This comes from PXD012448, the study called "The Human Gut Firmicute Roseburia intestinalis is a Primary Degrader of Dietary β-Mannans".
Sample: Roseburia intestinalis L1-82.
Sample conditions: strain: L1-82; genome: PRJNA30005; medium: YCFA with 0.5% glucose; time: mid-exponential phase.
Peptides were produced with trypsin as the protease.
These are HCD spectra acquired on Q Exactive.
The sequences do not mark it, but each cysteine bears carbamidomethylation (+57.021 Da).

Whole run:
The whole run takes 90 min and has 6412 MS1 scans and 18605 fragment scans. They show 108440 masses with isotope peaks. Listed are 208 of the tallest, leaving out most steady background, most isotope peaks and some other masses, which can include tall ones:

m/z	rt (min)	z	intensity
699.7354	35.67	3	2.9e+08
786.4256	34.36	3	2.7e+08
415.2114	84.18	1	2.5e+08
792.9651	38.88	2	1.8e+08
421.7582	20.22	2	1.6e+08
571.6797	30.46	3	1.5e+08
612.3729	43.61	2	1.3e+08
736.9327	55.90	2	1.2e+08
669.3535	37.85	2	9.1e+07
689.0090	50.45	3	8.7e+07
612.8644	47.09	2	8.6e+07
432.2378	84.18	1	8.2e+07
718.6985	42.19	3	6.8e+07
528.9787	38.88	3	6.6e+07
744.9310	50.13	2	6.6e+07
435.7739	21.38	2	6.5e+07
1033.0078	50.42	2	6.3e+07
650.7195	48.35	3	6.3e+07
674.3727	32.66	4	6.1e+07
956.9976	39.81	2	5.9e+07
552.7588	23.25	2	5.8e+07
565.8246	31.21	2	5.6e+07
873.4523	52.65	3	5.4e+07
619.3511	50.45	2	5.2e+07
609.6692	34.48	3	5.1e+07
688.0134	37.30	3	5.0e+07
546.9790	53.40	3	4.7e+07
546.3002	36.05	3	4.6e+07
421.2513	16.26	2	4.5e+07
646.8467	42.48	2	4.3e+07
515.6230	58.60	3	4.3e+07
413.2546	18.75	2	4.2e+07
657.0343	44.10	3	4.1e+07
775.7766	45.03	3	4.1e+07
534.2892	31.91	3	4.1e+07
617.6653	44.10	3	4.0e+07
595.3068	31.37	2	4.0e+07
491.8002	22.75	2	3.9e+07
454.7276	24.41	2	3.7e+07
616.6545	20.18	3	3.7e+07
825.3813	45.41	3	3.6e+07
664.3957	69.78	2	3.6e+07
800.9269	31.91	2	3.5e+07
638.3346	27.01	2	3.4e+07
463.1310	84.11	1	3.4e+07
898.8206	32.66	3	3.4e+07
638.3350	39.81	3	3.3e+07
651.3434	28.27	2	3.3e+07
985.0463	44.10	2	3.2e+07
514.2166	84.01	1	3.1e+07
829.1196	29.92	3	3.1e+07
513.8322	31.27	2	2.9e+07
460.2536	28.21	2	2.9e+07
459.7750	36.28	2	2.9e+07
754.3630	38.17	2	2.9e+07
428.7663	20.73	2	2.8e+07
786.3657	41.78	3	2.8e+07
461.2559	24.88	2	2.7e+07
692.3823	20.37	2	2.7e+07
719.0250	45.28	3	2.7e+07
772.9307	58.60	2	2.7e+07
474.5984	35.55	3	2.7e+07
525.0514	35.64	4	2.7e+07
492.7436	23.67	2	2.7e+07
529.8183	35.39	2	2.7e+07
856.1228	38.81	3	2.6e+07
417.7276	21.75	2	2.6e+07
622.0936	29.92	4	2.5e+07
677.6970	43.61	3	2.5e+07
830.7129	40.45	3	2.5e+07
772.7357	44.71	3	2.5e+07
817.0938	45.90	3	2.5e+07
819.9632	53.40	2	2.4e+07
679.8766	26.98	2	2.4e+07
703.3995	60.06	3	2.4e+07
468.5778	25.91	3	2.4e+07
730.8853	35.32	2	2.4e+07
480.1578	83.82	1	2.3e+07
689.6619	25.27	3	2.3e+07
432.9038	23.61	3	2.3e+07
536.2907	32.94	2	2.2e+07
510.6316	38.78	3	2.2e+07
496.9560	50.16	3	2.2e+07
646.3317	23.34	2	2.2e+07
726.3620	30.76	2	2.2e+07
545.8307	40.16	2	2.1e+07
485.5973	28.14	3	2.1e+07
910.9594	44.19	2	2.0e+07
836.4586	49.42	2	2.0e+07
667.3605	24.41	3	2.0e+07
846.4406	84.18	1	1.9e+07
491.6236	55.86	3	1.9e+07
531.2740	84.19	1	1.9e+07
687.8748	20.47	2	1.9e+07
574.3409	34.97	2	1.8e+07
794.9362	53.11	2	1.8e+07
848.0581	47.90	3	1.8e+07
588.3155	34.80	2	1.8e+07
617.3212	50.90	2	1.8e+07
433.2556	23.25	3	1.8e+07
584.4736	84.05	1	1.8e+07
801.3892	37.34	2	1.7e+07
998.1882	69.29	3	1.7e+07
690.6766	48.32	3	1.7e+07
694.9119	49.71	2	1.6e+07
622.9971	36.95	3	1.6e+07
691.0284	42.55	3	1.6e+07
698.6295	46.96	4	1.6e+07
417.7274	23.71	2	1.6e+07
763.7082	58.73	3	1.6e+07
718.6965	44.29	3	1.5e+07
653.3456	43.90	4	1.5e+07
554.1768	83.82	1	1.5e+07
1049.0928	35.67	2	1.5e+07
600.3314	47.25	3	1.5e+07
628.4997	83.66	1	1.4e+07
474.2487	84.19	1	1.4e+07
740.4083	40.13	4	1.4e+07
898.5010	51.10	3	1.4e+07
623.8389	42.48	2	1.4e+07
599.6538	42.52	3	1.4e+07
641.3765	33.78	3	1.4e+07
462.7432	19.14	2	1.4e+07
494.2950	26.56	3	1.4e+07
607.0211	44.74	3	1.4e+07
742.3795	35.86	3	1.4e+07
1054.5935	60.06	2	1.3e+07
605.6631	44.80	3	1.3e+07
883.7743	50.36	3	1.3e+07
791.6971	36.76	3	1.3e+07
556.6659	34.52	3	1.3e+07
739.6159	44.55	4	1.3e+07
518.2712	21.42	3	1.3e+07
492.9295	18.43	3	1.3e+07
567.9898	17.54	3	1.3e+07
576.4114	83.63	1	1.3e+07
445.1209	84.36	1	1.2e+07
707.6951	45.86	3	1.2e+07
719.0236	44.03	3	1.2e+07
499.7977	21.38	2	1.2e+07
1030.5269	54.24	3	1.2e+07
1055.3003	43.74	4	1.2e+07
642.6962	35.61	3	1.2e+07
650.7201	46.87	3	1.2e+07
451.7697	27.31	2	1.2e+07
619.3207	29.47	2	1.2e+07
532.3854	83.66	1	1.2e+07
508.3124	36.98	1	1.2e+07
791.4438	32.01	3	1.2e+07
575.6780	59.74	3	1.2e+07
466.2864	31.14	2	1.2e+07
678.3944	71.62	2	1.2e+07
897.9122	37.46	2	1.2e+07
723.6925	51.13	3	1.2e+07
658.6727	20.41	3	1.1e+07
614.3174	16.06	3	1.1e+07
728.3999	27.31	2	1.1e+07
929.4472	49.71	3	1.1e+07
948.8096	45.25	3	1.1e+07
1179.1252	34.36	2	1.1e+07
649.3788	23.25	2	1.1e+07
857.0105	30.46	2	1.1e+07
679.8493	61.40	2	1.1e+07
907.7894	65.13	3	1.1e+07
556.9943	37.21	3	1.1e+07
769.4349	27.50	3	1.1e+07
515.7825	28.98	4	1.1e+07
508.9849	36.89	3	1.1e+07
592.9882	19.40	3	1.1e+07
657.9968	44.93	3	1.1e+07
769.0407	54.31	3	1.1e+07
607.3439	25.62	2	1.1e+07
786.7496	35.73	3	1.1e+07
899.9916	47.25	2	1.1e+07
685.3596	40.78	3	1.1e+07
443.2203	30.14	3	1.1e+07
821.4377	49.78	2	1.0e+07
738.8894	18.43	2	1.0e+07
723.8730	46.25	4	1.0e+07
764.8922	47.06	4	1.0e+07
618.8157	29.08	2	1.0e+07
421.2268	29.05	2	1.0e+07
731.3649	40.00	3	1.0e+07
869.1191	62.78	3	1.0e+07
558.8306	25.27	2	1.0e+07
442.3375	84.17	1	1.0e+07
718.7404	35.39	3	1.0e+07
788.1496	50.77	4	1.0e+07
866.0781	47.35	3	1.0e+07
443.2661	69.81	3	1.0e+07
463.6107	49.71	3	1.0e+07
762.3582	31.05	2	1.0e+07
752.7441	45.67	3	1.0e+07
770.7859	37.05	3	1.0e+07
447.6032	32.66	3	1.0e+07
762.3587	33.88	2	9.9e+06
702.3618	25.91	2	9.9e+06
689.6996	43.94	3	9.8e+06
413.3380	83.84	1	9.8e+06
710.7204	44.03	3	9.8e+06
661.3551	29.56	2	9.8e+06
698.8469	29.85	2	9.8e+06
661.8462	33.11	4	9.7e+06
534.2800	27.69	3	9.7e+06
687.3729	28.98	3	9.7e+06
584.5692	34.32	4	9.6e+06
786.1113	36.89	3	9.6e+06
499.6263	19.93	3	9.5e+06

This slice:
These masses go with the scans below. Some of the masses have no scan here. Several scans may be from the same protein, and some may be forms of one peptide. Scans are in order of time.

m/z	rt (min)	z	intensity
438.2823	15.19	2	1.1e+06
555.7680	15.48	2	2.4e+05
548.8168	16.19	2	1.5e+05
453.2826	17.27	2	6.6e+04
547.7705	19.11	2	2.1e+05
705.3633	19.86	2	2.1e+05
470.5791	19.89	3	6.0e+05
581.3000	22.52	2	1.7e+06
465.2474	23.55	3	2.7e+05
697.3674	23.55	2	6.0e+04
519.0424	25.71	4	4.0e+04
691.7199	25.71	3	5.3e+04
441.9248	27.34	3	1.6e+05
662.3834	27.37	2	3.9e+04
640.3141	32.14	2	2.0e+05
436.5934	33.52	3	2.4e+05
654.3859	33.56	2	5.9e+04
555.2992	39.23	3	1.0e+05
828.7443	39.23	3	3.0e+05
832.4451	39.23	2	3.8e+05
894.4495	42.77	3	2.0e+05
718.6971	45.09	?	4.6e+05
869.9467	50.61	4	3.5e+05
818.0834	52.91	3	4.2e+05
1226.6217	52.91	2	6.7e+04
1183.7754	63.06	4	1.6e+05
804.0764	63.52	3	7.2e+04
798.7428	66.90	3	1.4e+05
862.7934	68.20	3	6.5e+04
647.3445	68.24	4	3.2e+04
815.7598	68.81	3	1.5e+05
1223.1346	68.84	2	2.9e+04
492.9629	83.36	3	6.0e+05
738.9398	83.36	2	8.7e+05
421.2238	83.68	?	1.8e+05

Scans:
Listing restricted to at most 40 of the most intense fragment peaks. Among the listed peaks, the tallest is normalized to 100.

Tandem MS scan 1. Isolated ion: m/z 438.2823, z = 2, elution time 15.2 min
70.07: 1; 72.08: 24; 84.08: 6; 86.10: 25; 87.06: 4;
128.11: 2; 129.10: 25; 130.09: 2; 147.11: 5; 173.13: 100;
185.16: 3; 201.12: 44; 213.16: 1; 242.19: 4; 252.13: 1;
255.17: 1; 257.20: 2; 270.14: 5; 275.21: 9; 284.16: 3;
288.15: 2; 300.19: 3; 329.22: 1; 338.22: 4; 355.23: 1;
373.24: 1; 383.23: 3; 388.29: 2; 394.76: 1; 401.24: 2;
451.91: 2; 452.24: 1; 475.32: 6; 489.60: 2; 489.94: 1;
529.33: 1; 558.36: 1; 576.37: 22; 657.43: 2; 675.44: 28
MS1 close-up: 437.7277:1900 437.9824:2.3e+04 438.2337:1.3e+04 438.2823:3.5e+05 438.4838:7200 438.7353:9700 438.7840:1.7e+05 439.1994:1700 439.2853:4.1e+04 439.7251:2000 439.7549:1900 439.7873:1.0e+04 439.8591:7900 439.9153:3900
Sequences that fit:
1. SLVTSLKK 99%
Interpreted peaks: 173.13 = a_2, 201.12 = b_2, 675.44 = y_6, 129.10 = y_1-H2O, 86.10 = Imm-L/I, 72.08 = Imm-V, 576.37 = y_5, 275.21 = y_2, 84.08 = Imm-K-NH3, 475.32 = y_4, 147.11 = y_1, 270.14 = VTS-H2O internal, 242.19 = LK internal, 338.22 = y_6 2+, 185.16 = LV-CO internal, 383.23 = b_4-H2O, 300.19 = b_3, 130.09 = y_1-NH3, 388.29 = y_3, 401.24 = b_4, 288.15 = VTS internal, 257.20 = y_2-H2O, 657.43 = y_6-H2O, 329.22 = y_6-H2O 2+, 373.24 = a_4, 394.76 = y_7 2+, 213.16 = LV internal, 558.36 = y_5-H2O

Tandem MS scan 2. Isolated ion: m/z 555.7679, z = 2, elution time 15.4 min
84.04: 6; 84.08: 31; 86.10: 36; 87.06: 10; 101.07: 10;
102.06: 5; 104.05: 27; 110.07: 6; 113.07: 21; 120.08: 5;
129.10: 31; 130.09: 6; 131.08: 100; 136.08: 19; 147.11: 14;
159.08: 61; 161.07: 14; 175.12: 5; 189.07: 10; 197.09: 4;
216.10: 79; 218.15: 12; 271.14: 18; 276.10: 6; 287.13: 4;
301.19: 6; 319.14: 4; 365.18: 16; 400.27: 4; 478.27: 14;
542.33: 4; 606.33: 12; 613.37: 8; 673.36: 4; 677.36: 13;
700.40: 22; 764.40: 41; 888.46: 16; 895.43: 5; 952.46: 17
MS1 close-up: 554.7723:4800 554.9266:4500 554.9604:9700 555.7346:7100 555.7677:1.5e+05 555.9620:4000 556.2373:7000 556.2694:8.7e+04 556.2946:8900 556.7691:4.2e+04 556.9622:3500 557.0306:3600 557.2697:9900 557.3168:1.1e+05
Sequences that fit:
1. SAGMSAQLM[+15.9949]AK 99%
Interpreted peaks: 131.08 = a_2, 216.10 = b_3, 159.08 = b_2, 764.40 = y_7, 86.10 = Imm-L/I, 84.08 = Imm-K-NH3, 129.10 = y_1-H2O, 104.05 = Imm-M, 700.40 = y_7-CH4SO, 952.46 = y_9, 365.18 = y_3, 888.46 = y_9-CH4SO, 478.27 = y_4, 147.11 = y_1, 161.07 = GM-CO internal, 677.36 = y_6, 606.33 = y_5, 218.15 = y_2, 189.07 = GM internal, 101.07 = Imm-Q, 613.37 = y_6-CH4SO, 84.04 = Imm-Q-NH3, 130.09 = y_1-NH3, 276.10 = GMS internal, 301.19 = y_3-CH4SO, 895.43 = y_8, 542.33 = y_5-CH4SO, 287.13 = SAQ internal

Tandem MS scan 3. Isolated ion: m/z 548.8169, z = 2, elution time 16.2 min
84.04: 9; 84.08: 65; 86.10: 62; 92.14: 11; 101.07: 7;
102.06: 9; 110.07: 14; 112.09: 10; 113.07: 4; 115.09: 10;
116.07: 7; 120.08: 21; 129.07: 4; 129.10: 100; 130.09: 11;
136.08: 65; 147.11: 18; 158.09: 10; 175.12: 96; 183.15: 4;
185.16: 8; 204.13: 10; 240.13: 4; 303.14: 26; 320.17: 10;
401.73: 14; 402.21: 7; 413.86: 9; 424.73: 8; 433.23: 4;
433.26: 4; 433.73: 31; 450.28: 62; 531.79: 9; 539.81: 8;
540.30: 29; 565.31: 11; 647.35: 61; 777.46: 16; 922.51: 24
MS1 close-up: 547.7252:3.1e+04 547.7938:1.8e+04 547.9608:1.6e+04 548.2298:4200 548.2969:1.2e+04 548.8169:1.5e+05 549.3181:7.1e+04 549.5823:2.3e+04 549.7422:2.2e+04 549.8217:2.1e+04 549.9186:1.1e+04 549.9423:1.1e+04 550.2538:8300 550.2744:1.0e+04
Sequences that fit:
1. YRVIDFKR 99%
Interpreted peaks: 175.12 = y_1, 84.08 = Imm-K-NH3, 136.08 = Imm-Y, 450.28 = y_3, 86.10 = Imm-L/I, 647.35 = b_5, 540.30 = precursor-NH3 2+, 303.14 = b_2-NH3, 922.51 = b_7, 120.08 = Imm-F, 777.46 = y_6, 565.31 = y_4, 112.09 = Imm-R-NH3, 320.17 = b_2, 158.09 = y_1-NH3, 539.81 = precursor-H2O 2+, 402.21 = b_3-NH3, 433.26 = y_3-NH3

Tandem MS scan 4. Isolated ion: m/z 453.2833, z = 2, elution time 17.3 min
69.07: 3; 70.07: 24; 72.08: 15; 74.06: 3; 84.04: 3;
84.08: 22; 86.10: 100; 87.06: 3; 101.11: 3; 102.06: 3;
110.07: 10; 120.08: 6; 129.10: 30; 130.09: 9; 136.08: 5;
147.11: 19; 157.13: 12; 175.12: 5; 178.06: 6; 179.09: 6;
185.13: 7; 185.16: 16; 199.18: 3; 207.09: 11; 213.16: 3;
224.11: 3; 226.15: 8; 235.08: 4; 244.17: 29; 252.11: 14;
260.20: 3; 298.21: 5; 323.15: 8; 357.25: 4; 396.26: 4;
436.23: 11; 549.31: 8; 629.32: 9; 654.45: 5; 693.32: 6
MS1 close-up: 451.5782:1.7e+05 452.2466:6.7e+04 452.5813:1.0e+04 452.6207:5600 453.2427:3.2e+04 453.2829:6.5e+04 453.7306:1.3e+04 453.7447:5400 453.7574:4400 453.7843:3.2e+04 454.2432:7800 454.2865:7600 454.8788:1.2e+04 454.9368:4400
Sequences that fit: no peptide assigned

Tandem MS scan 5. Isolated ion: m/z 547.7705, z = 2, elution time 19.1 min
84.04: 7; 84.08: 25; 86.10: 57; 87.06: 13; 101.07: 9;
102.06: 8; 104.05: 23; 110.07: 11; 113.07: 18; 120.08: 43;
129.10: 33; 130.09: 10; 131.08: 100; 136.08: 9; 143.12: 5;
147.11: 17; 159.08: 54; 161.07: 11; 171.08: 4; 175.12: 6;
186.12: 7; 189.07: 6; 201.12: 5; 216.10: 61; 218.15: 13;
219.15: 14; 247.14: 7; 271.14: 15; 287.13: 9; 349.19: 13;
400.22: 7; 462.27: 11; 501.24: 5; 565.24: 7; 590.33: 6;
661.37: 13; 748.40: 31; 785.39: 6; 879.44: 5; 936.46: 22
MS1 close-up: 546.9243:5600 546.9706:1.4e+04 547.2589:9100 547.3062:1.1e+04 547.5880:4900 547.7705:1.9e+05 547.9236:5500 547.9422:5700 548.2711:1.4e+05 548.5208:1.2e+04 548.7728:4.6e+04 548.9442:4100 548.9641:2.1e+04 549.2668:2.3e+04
Relative to scan 2, the neutral mass is about 15.99 Da lighter. Recurring here: scan 2's b_2, b_3, y_1 and y_2. Moved by the same mass: scan 2's y_3 to 349.19, y_4 to 462.27, y_5 to 590.33, y_6 to 661.37, y_7 to 748.40.
Sequences that fit:
1. SAGMSAQLMAK 99%
Interpreted peaks: 131.08 = a_2, 216.10 = b_3, 86.10 = Imm-L/I, 159.08 = b_2, 129.10 = y_1-H2O, 748.40 = y_7, 84.08 = Imm-K-NH3, 104.05 = Imm-M, 936.46 = y_9, 147.11 = y_1, 218.15 = y_2, 349.19 = y_3, 661.37 = y_6, 462.27 = y_4, 161.07 = GM-CO internal, 130.09 = y_1-NH3, 101.07 = Imm-Q, 287.13 = SAQ internal, 400.22 = SAQL internal, 84.04 = Imm-Q-NH3, 189.07 = GM internal, 590.33 = y_5, 879.44 = y_8, 201.12 = y_2-NH3

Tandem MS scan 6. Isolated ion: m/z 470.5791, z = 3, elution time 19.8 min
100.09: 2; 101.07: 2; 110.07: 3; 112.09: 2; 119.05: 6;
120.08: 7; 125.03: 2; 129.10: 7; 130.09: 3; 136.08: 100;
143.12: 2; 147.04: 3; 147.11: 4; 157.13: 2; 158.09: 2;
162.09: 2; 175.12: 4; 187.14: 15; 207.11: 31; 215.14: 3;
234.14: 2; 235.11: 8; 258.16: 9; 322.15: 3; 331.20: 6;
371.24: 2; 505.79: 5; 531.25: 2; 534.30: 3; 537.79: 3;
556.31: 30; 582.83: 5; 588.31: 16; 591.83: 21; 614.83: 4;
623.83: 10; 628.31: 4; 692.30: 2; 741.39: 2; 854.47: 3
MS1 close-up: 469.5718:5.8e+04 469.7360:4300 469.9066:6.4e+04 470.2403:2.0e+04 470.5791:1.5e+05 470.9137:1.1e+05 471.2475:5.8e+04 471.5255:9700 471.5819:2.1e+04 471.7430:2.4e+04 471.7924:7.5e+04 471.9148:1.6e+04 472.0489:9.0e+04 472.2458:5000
Sequences that fit:
1. YATLRLPSGEM[+15.9949]R 99%
Interpreted peaks: 136.08 = Imm-Y, 207.11 = a_2, 556.31 = y_10-CH4SO 2+, 591.83 = y_11-CH4SO 2+, 588.31 = y_10 2+, 187.14 = TL-CO internal, 623.83 = y_11 2+, 258.16 = y_2-CH4SO, 235.11 = b_2, 505.79 = y_9-CH4SO 2+, 175.12 = y_1, 628.31 = y_6-CH4SO, 614.83 = y_11-H2O 2+, 322.15 = y_2, 537.79 = y_9 2+, 215.14 = TL internal, 371.24 = TLR internal, 692.30 = y_6, 112.09 = Imm-R-NH3, 531.25 = y_5-CH4SO, 158.09 = y_1-NH3, 741.39 = y_7-CH4SO

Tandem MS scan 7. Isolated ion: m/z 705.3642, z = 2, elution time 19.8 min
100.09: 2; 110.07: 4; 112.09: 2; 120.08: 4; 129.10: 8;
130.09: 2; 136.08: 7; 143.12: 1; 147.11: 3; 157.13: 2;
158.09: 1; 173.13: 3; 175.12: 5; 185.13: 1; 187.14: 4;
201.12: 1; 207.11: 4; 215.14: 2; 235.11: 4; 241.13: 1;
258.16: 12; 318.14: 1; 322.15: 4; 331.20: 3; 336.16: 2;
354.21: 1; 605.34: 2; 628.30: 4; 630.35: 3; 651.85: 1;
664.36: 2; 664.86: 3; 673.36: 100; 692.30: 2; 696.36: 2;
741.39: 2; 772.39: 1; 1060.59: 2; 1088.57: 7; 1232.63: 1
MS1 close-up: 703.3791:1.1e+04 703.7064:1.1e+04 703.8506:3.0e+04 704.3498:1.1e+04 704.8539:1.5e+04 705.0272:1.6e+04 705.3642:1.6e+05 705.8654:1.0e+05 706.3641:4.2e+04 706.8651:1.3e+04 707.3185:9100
Same neutral mass as scan 6, in a different charge state and at about the same time. The peaks in common include scan 6's b_2, y_1, y_2 and y_6.
Sequences that fit:
1. YATLRLPSGEM[+15.9949]R 99%
Interpreted peaks: 673.36 = precursor-CH4SO 2+, 258.16 = y_2-CH4SO, 1088.57 = b_10, 136.08 = Imm-Y, 175.12 = y_1, 322.15 = y_2, 207.11 = a_2, 628.30 = y_6-CH4SO, 235.11 = b_2, 692.30 = y_6, 336.16 = b_3, 696.36 = precursor-H2O 2+, 741.39 = y_7-CH4SO, 605.34 = b_5, 112.09 = Imm-R-NH3, 158.09 = y_1-NH3, 318.14 = b_3-H2O

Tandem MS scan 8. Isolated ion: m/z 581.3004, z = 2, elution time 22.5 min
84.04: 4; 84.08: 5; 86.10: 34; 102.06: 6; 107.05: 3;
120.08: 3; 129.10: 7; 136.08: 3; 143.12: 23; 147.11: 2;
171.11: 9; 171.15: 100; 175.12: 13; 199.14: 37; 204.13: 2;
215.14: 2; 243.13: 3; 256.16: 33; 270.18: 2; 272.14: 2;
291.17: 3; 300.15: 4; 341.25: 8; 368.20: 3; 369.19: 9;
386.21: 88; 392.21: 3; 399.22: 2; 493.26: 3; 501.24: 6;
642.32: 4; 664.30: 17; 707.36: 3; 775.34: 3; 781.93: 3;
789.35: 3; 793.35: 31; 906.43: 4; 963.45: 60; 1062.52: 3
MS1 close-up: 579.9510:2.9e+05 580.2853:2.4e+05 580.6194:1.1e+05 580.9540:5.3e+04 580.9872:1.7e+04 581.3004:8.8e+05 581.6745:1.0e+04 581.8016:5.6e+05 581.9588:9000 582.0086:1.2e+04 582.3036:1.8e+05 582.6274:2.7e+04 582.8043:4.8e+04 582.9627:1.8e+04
Sequences that fit:
1. VVGIEYDPNR 99%
Interpreted peaks: 171.15 = a_2, 386.21 = y_3, 963.45 = y_8, 199.14 = b_2, 86.10 = Imm-L/I, 256.16 = b_3, 793.35 = y_6, 143.12 = GI-CO internal, 664.30 = y_5, 175.12 = y_1, 171.11 = GI internal, 369.19 = y_3-NH3, 501.24 = y_4, 102.06 = Imm-E, 906.43 = y_7, 300.15 = GIE internal, 84.04 = Imm-E-H2O, 1062.52 = y_9, 243.13 = IE internal, 136.08 = Imm-Y, 775.34 = y_6-H2O, 368.20 = y_3-H2O, 270.18 = VGI internal, 399.22 = VGIE internal, 215.14 = IE-CO internal, 272.14 = y_2-NH3
Looks chimeric with: DGDRVVM[+15.9949]IEDVTTSGK (3+, m/z 579.95): 147.11 = y_1, 204.13 = y_2, 291.17 = y_3, 392.21 = y_4, 493.26 = y_5, 642.32 = b_6, 707.36 = y_7, 789.35 = b_7

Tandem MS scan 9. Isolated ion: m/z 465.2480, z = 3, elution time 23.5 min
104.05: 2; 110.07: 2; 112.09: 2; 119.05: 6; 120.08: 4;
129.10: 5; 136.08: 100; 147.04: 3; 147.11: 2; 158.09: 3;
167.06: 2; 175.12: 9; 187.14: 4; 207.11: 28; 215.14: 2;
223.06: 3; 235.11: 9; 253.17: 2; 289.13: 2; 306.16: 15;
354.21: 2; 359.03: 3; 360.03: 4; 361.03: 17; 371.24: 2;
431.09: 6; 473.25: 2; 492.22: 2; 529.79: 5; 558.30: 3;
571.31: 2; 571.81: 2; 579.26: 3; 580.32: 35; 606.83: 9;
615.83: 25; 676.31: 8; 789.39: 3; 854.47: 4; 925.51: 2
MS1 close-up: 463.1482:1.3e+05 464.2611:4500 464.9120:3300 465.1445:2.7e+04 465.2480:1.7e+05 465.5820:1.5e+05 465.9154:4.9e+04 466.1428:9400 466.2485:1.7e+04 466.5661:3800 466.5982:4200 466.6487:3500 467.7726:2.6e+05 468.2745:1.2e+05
Compared with scan 7, this peptide measures about 15.99 Da lighter. Shared peaks include that scan's b_2 and y_1. Moved by the same mass: scan 7's y_2 to 306.16, y_6 to 676.31.
Sequences that fit:
1. YATLRLPSGEMR 99%
Interpreted peaks: 136.08 = Imm-Y, 580.32 = y_10 2+, 207.11 = a_2, 615.83 = y_11 2+, 306.16 = y_2, 175.12 = y_1, 606.83 = y_11-H2O 2+, 235.11 = b_2, 676.31 = y_6, 529.79 = y_9 2+, 187.14 = TL-CO internal, 789.39 = y_7, 579.26 = y_5, 158.09 = y_1-NH3, 371.24 = TLR internal, 112.09 = Imm-R-NH3, 289.13 = y_2-NH3, 571.81 = y_10-H2O 2+ isotope, 473.25 = y_8 2+, 492.22 = y_4, 104.05 = Imm-M, 571.31 = y_10-H2O 2+, 215.14 = TL internal

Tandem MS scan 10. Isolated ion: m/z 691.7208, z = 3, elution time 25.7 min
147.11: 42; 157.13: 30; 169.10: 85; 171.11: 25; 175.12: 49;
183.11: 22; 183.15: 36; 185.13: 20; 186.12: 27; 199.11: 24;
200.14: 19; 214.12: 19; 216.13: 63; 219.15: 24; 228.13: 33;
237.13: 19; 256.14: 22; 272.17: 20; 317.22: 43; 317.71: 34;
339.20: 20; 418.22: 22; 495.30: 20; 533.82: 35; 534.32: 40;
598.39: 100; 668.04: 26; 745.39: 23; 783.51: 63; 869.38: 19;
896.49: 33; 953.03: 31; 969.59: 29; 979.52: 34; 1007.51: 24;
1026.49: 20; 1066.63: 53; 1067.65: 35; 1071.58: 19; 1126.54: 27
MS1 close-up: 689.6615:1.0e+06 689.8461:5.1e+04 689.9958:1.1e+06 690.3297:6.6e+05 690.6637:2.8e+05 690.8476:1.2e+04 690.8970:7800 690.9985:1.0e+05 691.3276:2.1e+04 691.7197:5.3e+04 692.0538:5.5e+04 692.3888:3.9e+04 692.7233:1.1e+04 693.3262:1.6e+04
Sequences that fit:
1. APIGRPGPCTPWGKPALGLK 99%
Interpreted peaks: 598.39 = y_6, 169.10 = b_2, 783.51 = y_8, 1066.63 = y_10, 317.22 = y_3, 147.11 = y_1, 534.32 = y_10 2+ isotope, 533.82 = y_10 2+, 979.52 = a_10, 896.49 = y_17 2+, 953.03 = y_18 2+, 157.13 = AL-CO internal, 969.59 = y_9, 186.12 = GK internal, 668.04 = y_19 3+, 171.11 = IG internal, 1007.51 = b_10, 199.11 = TP internal, 495.30 = b_5, 339.20 = b_4, 185.13 = AL internal

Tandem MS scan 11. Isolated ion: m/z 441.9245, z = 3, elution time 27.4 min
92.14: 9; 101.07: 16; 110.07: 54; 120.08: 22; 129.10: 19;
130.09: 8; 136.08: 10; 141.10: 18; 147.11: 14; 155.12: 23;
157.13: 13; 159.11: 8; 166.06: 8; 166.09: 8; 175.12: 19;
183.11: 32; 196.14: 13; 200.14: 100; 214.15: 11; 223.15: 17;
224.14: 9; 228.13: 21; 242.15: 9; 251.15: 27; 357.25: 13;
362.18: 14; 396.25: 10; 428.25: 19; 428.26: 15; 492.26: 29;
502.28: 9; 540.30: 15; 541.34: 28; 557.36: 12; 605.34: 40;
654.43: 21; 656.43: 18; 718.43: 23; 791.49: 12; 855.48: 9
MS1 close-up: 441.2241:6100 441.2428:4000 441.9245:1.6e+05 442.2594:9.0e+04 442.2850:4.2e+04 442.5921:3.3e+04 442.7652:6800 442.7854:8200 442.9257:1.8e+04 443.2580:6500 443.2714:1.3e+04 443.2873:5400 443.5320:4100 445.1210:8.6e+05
Sequences that fit:
1. NLQIHIIAM[+15.9949]VR 99%
Interpreted peaks: 200.14 = a_2, 110.07 = Imm-H, 605.34 = y_5, 492.26 = y_4, 541.34 = y_5-CH4SO, 251.15 = IH internal, 718.43 = y_6, 654.43 = y_6-CH4SO, 228.13 = b_2, 428.25 = y_7 2+, 175.12 = y_1, 223.15 = IH-CO internal, 101.07 = Imm-Q, 428.26 = y_4-CH4SO, 540.30 = y_9-NH3 2+, 791.49 = y_7-CH4SO, 214.15 = LQ-CO internal, 396.25 = y_7-CH4SO 2+, 855.48 = y_7, 242.15 = LQ internal

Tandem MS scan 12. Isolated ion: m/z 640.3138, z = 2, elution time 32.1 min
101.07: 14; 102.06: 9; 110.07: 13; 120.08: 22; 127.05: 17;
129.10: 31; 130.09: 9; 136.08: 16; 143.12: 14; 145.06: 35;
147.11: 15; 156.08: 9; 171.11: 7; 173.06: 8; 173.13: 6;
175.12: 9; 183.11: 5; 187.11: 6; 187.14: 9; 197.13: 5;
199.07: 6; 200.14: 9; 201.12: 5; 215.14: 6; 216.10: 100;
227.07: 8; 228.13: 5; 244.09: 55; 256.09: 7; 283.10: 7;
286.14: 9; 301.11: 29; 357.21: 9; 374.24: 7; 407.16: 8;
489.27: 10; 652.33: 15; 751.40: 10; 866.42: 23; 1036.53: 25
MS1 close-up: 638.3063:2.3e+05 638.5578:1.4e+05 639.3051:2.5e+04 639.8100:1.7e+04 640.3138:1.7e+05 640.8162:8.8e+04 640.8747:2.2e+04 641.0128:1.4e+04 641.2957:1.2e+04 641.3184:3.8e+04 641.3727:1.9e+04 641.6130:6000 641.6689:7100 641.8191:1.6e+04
Sequences that fit:
1. DGIGEGTM[+15.9949]KEVK 75%
Interpreted peaks: 145.06 = a_2, 129.10 = y_1-H2O, 147.11 = y_1, 751.40 = y_6, 102.06 = Imm-E, 130.09 = y_1-NH3, 286.14 = b_3, 357.21 = y_3-H2O, 173.06 = b_2

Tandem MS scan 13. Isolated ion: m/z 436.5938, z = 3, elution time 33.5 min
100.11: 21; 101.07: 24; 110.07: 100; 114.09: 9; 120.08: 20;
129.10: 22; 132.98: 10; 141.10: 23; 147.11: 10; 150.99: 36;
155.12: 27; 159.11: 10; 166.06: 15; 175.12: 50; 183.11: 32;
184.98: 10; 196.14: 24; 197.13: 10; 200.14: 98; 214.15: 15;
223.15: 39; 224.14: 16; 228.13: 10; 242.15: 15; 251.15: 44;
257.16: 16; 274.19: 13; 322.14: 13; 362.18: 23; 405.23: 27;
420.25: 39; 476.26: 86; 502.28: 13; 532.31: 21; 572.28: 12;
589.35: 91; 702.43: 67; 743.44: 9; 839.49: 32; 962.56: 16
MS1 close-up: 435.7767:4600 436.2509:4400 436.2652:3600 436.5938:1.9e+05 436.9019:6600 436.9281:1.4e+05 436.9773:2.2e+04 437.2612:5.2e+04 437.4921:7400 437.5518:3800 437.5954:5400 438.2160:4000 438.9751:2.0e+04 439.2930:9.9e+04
Relative to scan 11, the neutral mass is about 15.99 Da lighter. Recurring here: scan 11's b_2 and y_1. Shifted by that mass, divided by the ion's charge: that scan's y_4 to 476.26, y_5 to 589.35, y_6 to 702.43, y_7 to 839.49, y_7 2+ to 420.25.
Sequences that fit:
1. NLQIHIIAMVR 99%
Interpreted peaks: 110.07 = Imm-H, 200.14 = a_2, 589.35 = y_5, 476.26 = y_4, 702.43 = y_6, 175.12 = y_1, 251.15 = IH internal, 420.25 = y_7 2+, 223.15 = IH-CO internal, 839.49 = y_7, 405.23 = y_3, 101.07 = Imm-Q, 532.31 = y_9-NH3 2+, 257.16 = y_2-NH3, 242.15 = LQ internal, 214.15 = LQ-CO internal, 274.19 = y_2, 228.13 = b_2

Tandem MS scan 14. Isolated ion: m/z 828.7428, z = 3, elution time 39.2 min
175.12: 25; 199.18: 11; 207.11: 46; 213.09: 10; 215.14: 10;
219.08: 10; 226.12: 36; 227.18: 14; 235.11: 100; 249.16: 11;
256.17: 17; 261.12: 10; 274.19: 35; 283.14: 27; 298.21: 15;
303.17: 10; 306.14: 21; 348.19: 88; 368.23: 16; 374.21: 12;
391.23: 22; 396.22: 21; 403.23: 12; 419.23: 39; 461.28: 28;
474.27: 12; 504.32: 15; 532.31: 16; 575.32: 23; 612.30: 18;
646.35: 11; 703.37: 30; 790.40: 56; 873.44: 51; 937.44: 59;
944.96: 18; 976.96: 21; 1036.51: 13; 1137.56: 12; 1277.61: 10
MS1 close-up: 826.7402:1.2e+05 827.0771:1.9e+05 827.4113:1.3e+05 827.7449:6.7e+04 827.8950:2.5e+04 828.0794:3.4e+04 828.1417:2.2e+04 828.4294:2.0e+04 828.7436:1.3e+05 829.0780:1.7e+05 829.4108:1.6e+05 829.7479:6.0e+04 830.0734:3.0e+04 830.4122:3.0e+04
Sequences that fit:
1. AYILAPQGLTDGM[+15.9949]TVM[+15.9949]SGATAEVR 99%
Interpreted peaks: 235.11 = b_2, 348.19 = b_3, 937.44 = y_9, 790.40 = y_8, 873.44 = y_9-CH4SO, 207.11 = a_2, 226.12 = PQ internal, 274.19 = y_2, 703.37 = y_7, 461.28 = b_4, 283.14 = PQG internal, 175.12 = y_1, 575.32 = y_5, 396.22 = PQGL internal, 976.96 = y_19 2+, 944.96 = y_19-CH4SO 2+, 612.30 = PQGLTD internal, 532.31 = b_5, 298.21 = ILA internal, 504.32 = a_5, 227.18 = IL internal, 1036.51 = y_10, 474.27 = y_4, 403.23 = y_3, 1137.56 = y_11, 199.18 = IL-CO internal, 646.35 = y_6, 1277.61 = y_13-CH4SO, 215.14 = LT internal

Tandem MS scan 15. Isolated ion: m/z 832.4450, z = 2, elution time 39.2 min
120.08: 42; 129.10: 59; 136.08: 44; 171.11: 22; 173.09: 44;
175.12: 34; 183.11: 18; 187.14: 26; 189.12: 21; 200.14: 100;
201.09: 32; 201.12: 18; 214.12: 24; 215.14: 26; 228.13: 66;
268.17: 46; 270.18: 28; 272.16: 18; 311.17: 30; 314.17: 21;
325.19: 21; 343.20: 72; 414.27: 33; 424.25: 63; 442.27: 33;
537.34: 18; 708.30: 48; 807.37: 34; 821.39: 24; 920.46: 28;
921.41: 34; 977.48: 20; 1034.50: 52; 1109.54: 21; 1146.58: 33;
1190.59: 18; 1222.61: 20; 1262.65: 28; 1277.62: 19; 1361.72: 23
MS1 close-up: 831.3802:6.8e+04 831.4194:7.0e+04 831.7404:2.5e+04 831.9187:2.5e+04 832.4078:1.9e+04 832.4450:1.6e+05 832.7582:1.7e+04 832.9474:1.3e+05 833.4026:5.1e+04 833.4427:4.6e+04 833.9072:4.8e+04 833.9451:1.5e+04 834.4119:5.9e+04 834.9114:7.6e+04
Sequences that fit:
1. ATIGVIGNGDHNLVNIG 90%
Interpreted peaks: 343.20 = b_4, 424.25 = b_5-H2O, 1034.50 = y_10-H2O, 268.17 = b_3-H2O, 173.09 = b_2, 442.27 = b_5, 414.27 = a_5, 270.18 = IGV internal, 920.46 = y_9-H2O, 1262.65 = b_13, 1361.72 = b_14, 171.11 = y_2-H2O, 189.12 = y_2, 325.19 = b_4-H2O, 1109.54 = y_11, 1222.61 = y_12, 272.16 = TIG internal, 537.34 = b_6-H2O

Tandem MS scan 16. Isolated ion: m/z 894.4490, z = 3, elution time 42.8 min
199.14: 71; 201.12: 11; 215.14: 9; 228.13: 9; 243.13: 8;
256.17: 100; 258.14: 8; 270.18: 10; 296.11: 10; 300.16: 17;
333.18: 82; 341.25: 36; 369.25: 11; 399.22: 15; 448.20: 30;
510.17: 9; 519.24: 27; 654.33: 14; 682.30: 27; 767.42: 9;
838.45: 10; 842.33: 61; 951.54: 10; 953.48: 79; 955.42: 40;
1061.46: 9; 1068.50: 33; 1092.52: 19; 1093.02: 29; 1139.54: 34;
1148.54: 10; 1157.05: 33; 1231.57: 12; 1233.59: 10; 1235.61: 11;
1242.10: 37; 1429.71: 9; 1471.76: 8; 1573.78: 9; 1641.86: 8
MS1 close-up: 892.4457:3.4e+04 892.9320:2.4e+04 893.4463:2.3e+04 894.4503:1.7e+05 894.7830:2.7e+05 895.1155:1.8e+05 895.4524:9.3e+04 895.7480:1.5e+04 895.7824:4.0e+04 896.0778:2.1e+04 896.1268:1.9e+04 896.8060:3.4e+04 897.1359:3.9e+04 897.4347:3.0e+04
Sequences that fit:
1. VVGIEYDPNRTANIALICYADGEK 99%
Interpreted peaks: 256.17 = b_3, 333.18 = y_3, 953.48 = y_17 2+, 199.14 = b_2, 842.33 = y_7, 955.42 = y_8, 1242.10 = y_22 2+, 341.25 = a_4, 1139.54 = y_10, 1157.05 = y_20 2+, 1068.50 = y_9, 448.20 = y_4, 1093.02 = y_19 2+ isotope, 519.24 = y_5, 682.30 = y_6, 1092.52 = y_19 2+, 300.16 = GIE internal, 399.22 = VGIE internal, 654.33 = PNRTAN internal, 369.25 = b_4, 1233.59 = y_22-NH3 2+, 270.18 = VGI internal, 215.14 = IE-CO internal, 1429.71 = b_13, 510.17 = CYAD internal, 228.13 = NI internal, 258.14 = y_2-H2O, 243.13 = IE internal

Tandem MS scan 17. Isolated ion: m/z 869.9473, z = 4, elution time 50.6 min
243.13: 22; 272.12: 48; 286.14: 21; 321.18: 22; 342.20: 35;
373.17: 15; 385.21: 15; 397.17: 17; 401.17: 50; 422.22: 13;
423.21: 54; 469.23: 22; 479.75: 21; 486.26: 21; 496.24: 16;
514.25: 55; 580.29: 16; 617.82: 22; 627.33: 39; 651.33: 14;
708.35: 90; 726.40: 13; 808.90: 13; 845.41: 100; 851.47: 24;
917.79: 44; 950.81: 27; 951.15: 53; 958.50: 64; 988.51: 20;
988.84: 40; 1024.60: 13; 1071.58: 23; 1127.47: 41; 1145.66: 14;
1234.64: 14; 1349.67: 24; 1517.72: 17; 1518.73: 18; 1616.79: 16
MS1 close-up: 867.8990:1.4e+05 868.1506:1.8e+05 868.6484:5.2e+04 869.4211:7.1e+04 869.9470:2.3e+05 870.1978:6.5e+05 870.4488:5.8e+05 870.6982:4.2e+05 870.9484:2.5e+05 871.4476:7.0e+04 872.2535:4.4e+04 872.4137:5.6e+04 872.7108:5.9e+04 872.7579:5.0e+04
Sequences that fit:
1. GDVELLVGDINRPVVYSDSVDYIIHGASATSSK 90%
Interpreted peaks: 845.41 = y_9, 708.35 = y_8, 958.50 = y_10, 514.25 = b_5, 423.21 = y_9 2+, 951.15 = y_27 3+ isotope, 401.17 = b_4, 272.12 = b_3, 917.79 = y_26 3+, 988.84 = y_28 3+ isotope, 627.33 = b_6, 342.20 = VEL internal, 950.81 = y_27 3+, 1349.67 = y_13, 1071.58 = y_11, 243.13 = EL internal, 321.18 = y_3, 617.82 = y_12 2+, 479.75 = y_10 2+, 286.14 = GDI internal, 486.26 = a_5, 988.51 = y_28 3+, 496.24 = b_5-H2O, 580.29 = y_6, 373.17 = a_4, 385.21 = LVGD internal, 1234.64 = y_12, 651.33 = y_7, 726.40 = b_7, 422.22 = y_4

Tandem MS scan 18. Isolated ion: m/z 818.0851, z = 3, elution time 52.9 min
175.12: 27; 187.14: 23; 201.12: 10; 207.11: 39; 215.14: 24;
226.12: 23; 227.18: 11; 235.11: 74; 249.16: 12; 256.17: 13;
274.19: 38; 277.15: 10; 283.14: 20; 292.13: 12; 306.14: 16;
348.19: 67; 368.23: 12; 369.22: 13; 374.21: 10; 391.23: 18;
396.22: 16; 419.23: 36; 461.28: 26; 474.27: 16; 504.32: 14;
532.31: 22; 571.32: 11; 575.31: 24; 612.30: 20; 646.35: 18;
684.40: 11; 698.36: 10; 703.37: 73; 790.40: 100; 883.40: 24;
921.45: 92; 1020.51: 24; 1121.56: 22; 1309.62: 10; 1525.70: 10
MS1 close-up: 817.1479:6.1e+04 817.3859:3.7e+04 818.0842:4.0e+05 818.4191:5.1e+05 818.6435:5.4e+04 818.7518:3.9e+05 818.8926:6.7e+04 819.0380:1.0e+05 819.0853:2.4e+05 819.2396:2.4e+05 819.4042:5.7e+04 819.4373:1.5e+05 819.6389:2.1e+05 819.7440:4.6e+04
Against scan 14, the neutral mass is about 31.97 Da lighter. The peaks in common include that scan's b_5, y_1, y_2, y_4, y_5, y_6, y_7 and y_8.
Sequences that fit:
1. AYILAPQGLTDGMTVMSGATAEVR 99%
Interpreted peaks: 790.40 = y_8, 921.45 = y_9, 235.11 = b_2, 703.37 = y_7, 348.19 = b_3, 207.11 = a_2, 274.19 = y_2, 175.12 = y_1, 461.28 = b_4, 1020.51 = y_10, 215.14 = LT internal, 575.31 = y_5, 187.14 = LT-CO internal, 226.12 = PQ internal, 1121.56 = y_11, 532.31 = b_5, 283.14 = PQG internal, 612.30 = PQGLTD internal, 646.35 = y_6, 474.27 = y_4, 396.22 = PQGL internal, 504.32 = a_5, 249.16 = YI-CO internal, 227.18 = IL internal, 1309.62 = y_13, 277.15 = YI internal, 1525.70 = y_15, 201.12 = TV internal

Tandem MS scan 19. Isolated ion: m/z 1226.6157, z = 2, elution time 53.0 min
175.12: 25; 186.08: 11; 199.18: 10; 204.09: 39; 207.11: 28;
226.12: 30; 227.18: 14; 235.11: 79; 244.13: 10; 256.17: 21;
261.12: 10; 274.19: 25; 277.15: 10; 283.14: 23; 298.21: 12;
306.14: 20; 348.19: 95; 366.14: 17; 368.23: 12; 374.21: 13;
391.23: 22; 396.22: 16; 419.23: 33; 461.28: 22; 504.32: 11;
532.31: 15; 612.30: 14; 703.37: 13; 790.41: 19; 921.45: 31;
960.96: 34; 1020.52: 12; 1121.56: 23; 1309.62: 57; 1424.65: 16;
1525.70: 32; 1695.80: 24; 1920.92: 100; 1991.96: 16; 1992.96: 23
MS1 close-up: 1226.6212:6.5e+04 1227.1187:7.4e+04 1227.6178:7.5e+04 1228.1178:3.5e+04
Same neutral mass as scan 18, at another charge and at about the same time. Recurring here: scan 18's y_2, y_7, y_8, y_9, y_10, y_11, y_13 and y_15.
Sequences that fit:
1. AYILAPQGLTDGMTVMSGATAEVR 99%
Interpreted peaks: 1920.92 = y_19, 348.19 = b_3, 235.11 = b_2, 1309.62 = y_13, 960.96 = y_19 2+, 1525.70 = y_15, 921.45 = y_9, 226.12 = PQ internal, 207.11 = a_2, 175.12 = y_1, 274.19 = y_2, 1695.80 = y_17, 1121.56 = y_11, 283.14 = PQG internal, 1992.96 = y_20 isotope, 461.28 = b_4, 790.41 = y_8, 1424.65 = y_14, 1991.96 = y_20, 396.22 = PQGL internal, 532.31 = b_5, 227.18 = IL internal, 612.30 = PQGLTD internal, 703.37 = y_7, 1020.52 = y_10, 298.21 = ILA internal, 504.32 = a_5, 244.13 = ATA internal, 199.18 = IL-CO internal, 277.15 = YI internal

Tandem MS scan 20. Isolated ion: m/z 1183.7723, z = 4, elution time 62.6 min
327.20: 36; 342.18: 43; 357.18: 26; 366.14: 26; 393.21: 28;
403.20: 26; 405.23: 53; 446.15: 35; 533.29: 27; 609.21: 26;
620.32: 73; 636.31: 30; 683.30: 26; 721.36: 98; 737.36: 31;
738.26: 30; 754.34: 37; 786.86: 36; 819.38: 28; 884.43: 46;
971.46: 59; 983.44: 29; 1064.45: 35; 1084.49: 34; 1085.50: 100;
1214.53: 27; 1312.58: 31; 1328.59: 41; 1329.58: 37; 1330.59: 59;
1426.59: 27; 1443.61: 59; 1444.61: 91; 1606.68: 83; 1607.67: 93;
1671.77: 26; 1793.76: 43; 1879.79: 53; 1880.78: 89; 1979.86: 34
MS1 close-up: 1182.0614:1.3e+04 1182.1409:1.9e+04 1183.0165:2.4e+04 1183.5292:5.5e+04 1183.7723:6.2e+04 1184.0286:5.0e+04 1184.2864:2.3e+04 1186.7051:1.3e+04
Sequences that fit: not identified

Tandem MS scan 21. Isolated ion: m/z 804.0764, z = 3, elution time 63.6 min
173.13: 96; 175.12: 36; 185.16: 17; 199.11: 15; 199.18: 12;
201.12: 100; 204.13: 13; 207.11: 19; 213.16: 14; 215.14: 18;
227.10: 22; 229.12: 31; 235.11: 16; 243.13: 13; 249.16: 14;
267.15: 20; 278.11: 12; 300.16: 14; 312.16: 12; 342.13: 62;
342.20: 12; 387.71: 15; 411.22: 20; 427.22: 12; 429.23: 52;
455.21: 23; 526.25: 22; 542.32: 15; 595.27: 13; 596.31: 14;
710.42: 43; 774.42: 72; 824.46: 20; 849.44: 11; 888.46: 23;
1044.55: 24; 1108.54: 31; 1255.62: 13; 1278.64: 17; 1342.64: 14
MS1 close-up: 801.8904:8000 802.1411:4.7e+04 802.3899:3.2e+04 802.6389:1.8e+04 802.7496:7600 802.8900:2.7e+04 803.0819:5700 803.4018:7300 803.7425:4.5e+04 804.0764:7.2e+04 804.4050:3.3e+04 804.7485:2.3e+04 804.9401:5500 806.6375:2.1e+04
Sequences that fit:
1. TVIDIPEDLASFGYNPEM[+15.9949]IIR with an M+1 precursor 90%
Interpreted peaks: 201.12 = b_2, 173.13 = a_2, 774.42 = y_6, 342.13 = PED internal, 429.23 = b_4, 710.42 = y_6-CH4SO, 175.12 = y_1, 229.12 = ID internal, 1108.54 = y_9, 1044.55 = y_9-CH4SO, 888.46 = y_7, 455.21 = DIPE internal, 227.10 = PE internal, 526.25 = PEDLA internal, 824.46 = y_7-CH4SO, 411.22 = b_4-H2O, 207.11 = SF-CO internal, 185.16 = VI-CO internal, 1278.64 = y_11-CH4SO, 235.11 = SF internal, 199.11 = PE-CO internal, 542.32 = b_5, 387.71 = y_6 2+, 300.16 = DLA internal, 1342.64 = y_11, 213.16 = VI internal, 1255.62 = y_10, 342.20 = IDI internal, 278.11 = YN internal

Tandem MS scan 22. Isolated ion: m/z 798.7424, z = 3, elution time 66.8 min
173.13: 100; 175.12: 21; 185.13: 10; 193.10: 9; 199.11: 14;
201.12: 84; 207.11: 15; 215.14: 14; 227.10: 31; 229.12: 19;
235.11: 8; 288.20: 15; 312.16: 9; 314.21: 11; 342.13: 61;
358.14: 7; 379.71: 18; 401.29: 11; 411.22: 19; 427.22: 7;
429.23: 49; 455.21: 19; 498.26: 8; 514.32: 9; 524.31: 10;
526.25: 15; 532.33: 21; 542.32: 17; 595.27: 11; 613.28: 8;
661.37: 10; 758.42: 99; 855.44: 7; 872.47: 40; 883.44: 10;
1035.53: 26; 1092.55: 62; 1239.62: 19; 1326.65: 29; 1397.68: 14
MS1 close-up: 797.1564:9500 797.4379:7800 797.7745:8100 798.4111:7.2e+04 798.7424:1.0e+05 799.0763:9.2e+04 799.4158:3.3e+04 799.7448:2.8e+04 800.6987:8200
Sequences that fit:
1. TVIDIPEDLASFGYNPEMIIR with an M+1 precursor 99%
Interpreted peaks: 173.13 = a_2, 758.42 = y_6, 201.12 = b_2, 1092.55 = y_9, 342.13 = PED internal, 429.23 = b_4, 872.47 = y_7, 227.10 = PE internal, 1326.65 = y_11, 1035.53 = y_8, 175.12 = y_1, 532.33 = y_4, 455.21 = DIPE internal, 411.22 = b_4-H2O, 1239.62 = y_10, 229.12 = ID internal, 379.71 = y_6 2+, 542.32 = b_5, 288.20 = y_2, 207.11 = SF-CO internal, 526.25 = PEDLA internal, 1397.68 = y_12, 199.11 = PE-CO internal, 314.21 = b_3, 401.29 = y_3, 524.31 = b_5-H2O, 185.13 = LA internal, 661.37 = y_5, 883.44 = b_8, 514.32 = a_5, 613.28 = PEDLAS internal, 235.11 = SF internal, 358.14 = PEM internal, 855.44 = y_7-NH3

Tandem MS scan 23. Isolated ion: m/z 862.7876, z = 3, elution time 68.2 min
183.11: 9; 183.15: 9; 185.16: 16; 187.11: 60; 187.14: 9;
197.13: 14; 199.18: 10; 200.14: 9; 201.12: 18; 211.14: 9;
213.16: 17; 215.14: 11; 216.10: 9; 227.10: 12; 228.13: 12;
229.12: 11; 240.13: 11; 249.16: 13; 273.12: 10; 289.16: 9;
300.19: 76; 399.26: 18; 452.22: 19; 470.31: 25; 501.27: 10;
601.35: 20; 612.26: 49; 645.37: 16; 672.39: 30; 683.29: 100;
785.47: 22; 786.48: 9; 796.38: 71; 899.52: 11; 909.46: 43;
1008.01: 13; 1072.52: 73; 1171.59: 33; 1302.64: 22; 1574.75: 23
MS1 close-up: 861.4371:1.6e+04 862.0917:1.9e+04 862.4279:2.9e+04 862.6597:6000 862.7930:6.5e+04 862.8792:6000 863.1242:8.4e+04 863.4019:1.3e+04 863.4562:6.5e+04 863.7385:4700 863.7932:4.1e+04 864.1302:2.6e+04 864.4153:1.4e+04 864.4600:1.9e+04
Sequences that fit:
1. SVLVTGATGLIGSQMVYLLACYNR 99%
Interpreted peaks: 683.29 = y_5, 300.19 = b_3, 1072.52 = y_8, 796.38 = y_6, 187.11 = b_2, 612.26 = y_4, 909.46 = y_7, 1171.59 = y_9, 1574.75 = y_13, 1302.64 = y_10, 452.22 = y_3, 399.26 = b_4, 201.12 = VT internal, 213.16 = VL internal, 185.16 = VL-CO internal, 899.52 = b_10, 273.12 = GSQ internal, 216.10 = SQ internal, 183.11 = VT-H2O internal, 289.16 = y_2

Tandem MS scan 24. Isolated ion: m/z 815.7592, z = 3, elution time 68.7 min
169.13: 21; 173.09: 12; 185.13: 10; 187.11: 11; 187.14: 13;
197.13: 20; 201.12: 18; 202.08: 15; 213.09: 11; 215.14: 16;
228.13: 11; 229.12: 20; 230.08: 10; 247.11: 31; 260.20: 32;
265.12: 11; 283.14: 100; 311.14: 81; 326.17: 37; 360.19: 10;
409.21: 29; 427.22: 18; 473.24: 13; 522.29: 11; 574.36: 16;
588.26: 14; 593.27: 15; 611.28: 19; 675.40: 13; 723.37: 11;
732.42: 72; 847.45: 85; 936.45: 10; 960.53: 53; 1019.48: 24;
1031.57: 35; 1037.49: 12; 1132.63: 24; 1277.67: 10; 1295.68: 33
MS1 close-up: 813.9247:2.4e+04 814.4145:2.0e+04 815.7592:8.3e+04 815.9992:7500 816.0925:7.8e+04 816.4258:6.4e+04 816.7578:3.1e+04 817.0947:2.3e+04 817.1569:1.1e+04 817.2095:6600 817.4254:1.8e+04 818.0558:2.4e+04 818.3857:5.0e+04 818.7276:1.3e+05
Sequences that fit:
1. YFVSNPVETIYTALDGTSNILK 99%
Interpreted peaks: 283.14 = a_2, 847.45 = y_8, 311.14 = b_2, 732.42 = y_7, 960.53 = y_9, 326.17 = PVE internal, 1031.57 = y_10, 1295.68 = y_12, 260.20 = y_2, 247.11 = YT-H2O internal, 1132.63 = y_11, 1019.48 = b_9-H2O, 169.13 = PV-CO internal, 197.13 = PV internal, 229.12 = VE internal, 611.28 = b_5, 201.12 = VE-CO internal, 427.22 = PVET internal, 574.36 = y_5, 215.14 = TI internal, 593.27 = b_5-H2O, 202.08 = SN internal, 187.14 = y_3 2+, 675.40 = y_6, 173.09 = TA internal, 1037.49 = b_9, 187.11 = VS internal, 265.12 = YT internal, 228.13 = NI internal, 936.45 = b_8, 185.13 = AL internal, 1277.67 = y_12-H2O

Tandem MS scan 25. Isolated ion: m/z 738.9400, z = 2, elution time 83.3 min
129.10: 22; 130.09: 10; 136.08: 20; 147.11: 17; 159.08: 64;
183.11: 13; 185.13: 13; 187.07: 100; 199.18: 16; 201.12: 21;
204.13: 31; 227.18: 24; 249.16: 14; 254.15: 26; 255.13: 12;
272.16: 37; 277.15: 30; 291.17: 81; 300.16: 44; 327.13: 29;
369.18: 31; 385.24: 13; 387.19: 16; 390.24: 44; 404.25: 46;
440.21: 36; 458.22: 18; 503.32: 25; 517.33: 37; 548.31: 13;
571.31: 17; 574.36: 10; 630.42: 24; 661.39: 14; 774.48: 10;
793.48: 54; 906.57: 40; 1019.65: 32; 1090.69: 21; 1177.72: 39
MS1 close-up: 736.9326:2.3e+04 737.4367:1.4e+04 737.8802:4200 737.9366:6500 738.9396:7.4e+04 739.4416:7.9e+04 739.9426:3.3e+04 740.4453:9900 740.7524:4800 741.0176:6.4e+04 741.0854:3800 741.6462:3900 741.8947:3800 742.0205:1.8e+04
Sequences that fit:
1. DALSALLYILISGK 99%
Interpreted peaks: 187.07 = b_2, 291.17 = y_3, 159.08 = a_2, 793.48 = y_7, 404.25 = y_4, 300.16 = b_3, 390.24 = LLY internal, 906.57 = y_8, 1177.72 = y_11, 272.16 = a_3, 517.33 = y_5, 440.21 = b_5-H2O, 1019.65 = y_9, 204.13 = y_2, 369.18 = b_4-H2O, 277.15 = LY internal, 503.32 = LLYI internal, 630.42 = y_6, 227.18 = LL internal, 129.10 = y_1-H2O, 1090.69 = y_10, 201.12 = LS internal, 136.08 = Imm-Y, 458.22 = b_5, 571.31 = b_6, 147.11 = y_1, 199.18 = LL-CO internal, 387.19 = b_4, 249.16 = LY-CO internal, 185.13 = AL internal, 183.11 = LS-H2O internal, 385.24 = LSAL internal, 130.09 = y_1-NH3

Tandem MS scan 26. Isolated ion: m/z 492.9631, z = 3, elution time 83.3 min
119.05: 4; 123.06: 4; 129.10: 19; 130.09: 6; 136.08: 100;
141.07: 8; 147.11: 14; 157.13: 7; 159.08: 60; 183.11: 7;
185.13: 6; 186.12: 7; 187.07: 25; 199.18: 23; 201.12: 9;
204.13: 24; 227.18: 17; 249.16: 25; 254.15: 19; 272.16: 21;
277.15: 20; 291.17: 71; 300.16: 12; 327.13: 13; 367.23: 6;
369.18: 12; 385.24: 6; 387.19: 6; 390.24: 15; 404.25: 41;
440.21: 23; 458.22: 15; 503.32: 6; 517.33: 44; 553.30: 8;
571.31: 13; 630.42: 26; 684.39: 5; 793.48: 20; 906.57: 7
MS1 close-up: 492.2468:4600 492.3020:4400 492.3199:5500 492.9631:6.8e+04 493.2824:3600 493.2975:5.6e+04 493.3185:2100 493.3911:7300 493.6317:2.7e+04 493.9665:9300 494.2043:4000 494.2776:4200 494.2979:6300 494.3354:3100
Same neutral mass as scan 25, in a different charge state and at about the same time. The peaks in common include that scan's y_1, y_2, y_3, y_4, y_5, y_6, y_7 and y_8.
Sequences that fit:
1. DALSALLYILISGK 99%
Interpreted peaks: 136.08 = Imm-Y, 291.17 = y_3, 159.08 = a_2, 517.33 = y_5, 404.25 = y_4, 630.42 = y_6, 187.07 = b_2, 249.16 = LY-CO internal, 204.13 = y_2, 199.18 = LL-CO internal, 440.21 = b_5-H2O, 272.16 = a_3, 793.48 = y_7, 277.15 = LY internal, 129.10 = y_1-H2O, 227.18 = LL internal, 390.24 = LLY internal, 458.22 = b_5, 147.11 = y_1, 571.31 = b_6, 300.16 = b_3, 369.18 = b_4-H2O, 201.12 = LS internal, 553.30 = b_6-H2O, 906.57 = y_8, 183.11 = LS-H2O internal, 157.13 = AL-CO internal, 186.12 = y_2-H2O, 185.13 = AL internal, 385.24 = LSAL internal, 130.09 = y_1-NH3, 387.19 = b_4, 503.32 = LLYI internal, 684.39 = b_7

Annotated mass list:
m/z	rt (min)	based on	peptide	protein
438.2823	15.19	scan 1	SLVTSLKK	rplB
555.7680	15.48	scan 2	SAGMSAQLM[+15.9949]AK	rplB
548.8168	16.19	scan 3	YRVIDFKR	rplB
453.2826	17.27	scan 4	not assigned	-
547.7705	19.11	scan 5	SAGMSAQLMAK	rplB
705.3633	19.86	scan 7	YATLRLPSGEM[+15.9949]R	rplB
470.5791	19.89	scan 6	YATLRLPSGEM[+15.9949]R	rplB
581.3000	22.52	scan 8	VVGIEYDPNR	rplB
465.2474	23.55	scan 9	YATLRLPSGEMR	rplB
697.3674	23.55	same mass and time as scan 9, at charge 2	YATLRLPSGEMR	rplB
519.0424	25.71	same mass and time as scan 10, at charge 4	APIGRPGPCTPWGKPALGLK	rplB
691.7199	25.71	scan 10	APIGRPGPCTPWGKPALGLK	rplB
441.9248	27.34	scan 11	NLQIHIIAM[+15.9949]VR	NAD dependent epimerase/dehydratase family protein (C7G9G4)
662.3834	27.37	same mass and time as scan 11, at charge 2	NLQIHIIAM[+15.9949]VR	NAD dependent epimerase/dehydratase family protein (C7G9G4)
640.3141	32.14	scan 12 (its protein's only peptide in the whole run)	DGIGEGTM[+15.9949]KEVK (uncertain)	Uncharacterized protein (A0A6N3GIX7), if the peptide is right (rests on one peptide)
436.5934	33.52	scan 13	NLQIHIIAMVR	NAD dependent epimerase/dehydratase family protein (C7G9G4)
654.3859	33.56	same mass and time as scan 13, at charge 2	NLQIHIIAMVR	NAD dependent epimerase/dehydratase family protein (C7G9G4)
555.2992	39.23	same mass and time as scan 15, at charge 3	ATIGVIGNGDHNLVNIG	rplB
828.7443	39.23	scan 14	AYILAPQGLTDGM[+15.9949]TVM[+15.9949]SGATAEVR	rplB
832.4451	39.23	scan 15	ATIGVIGNGDHNLVNIG	rplB
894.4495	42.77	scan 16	VVGIEYDPNRTANIALICYADGEK	rplB
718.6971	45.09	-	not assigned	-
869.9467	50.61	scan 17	GDVELLVGDINRPVVYSDSVDYIIHGASATSSK	NAD dependent epimerase/dehydratase family protein (C7G9G4)
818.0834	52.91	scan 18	AYILAPQGLTDGMTVMSGATAEVR	rplB
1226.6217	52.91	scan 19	AYILAPQGLTDGMTVMSGATAEVR	rplB
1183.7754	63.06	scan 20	not assigned	-
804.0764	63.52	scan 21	TVIDIPEDLASFGYNPEM[+15.9949]IIR with an M+1 precursor	NAD dependent epimerase/dehydratase family protein (C7G9G4)
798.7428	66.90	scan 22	TVIDIPEDLASFGYNPEMIIR with an M+1 precursor	NAD dependent epimerase/dehydratase family protein (C7G9G4)
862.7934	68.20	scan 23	SVLVTGATGLIGSQMVYLLACYNR	NAD dependent epimerase/dehydratase family protein (C7G9G4)
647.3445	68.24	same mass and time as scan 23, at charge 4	SVLVTGATGLIGSQMVYLLACYNR	NAD dependent epimerase/dehydratase family protein (C7G9G4)
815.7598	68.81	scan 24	YFVSNPVETIYTALDGTSNILK	NAD dependent epimerase/dehydratase family protein (C7G9G4)
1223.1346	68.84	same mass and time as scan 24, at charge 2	YFVSNPVETIYTALDGTSNILK	NAD dependent epimerase/dehydratase family protein (C7G9G4)
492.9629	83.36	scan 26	DALSALLYILISGK	NAD dependent epimerase/dehydratase family protein (C7G9G4)
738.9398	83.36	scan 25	DALSALLYILISGK	NAD dependent epimerase/dehydratase family protein (C7G9G4)
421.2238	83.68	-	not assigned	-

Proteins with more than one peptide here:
- Scans 1, 2, 3, 5, 6, 7, 8, 9, 10, 14, 15, 16, 18 and 19: 9 peptides of Large ribosomal subunit protein uL2 (rplB, A0AAQ2UFK4). These scans cover residues 32-39, 62-69, 79-126, 158-168, 172-183, 191-207 and 240-259 of its 281 residues.
- Scans 11, 13, 17, 21, 22, 23, 24, 25 and 26: 6 peptides of NAD dependent epimerase/dehydratase family protein (ROSINTL182_06543, C7G9G4). These scans cover residues 51-74, 77-87, 103-157, 276-289 and 323-343 of its 373 residues.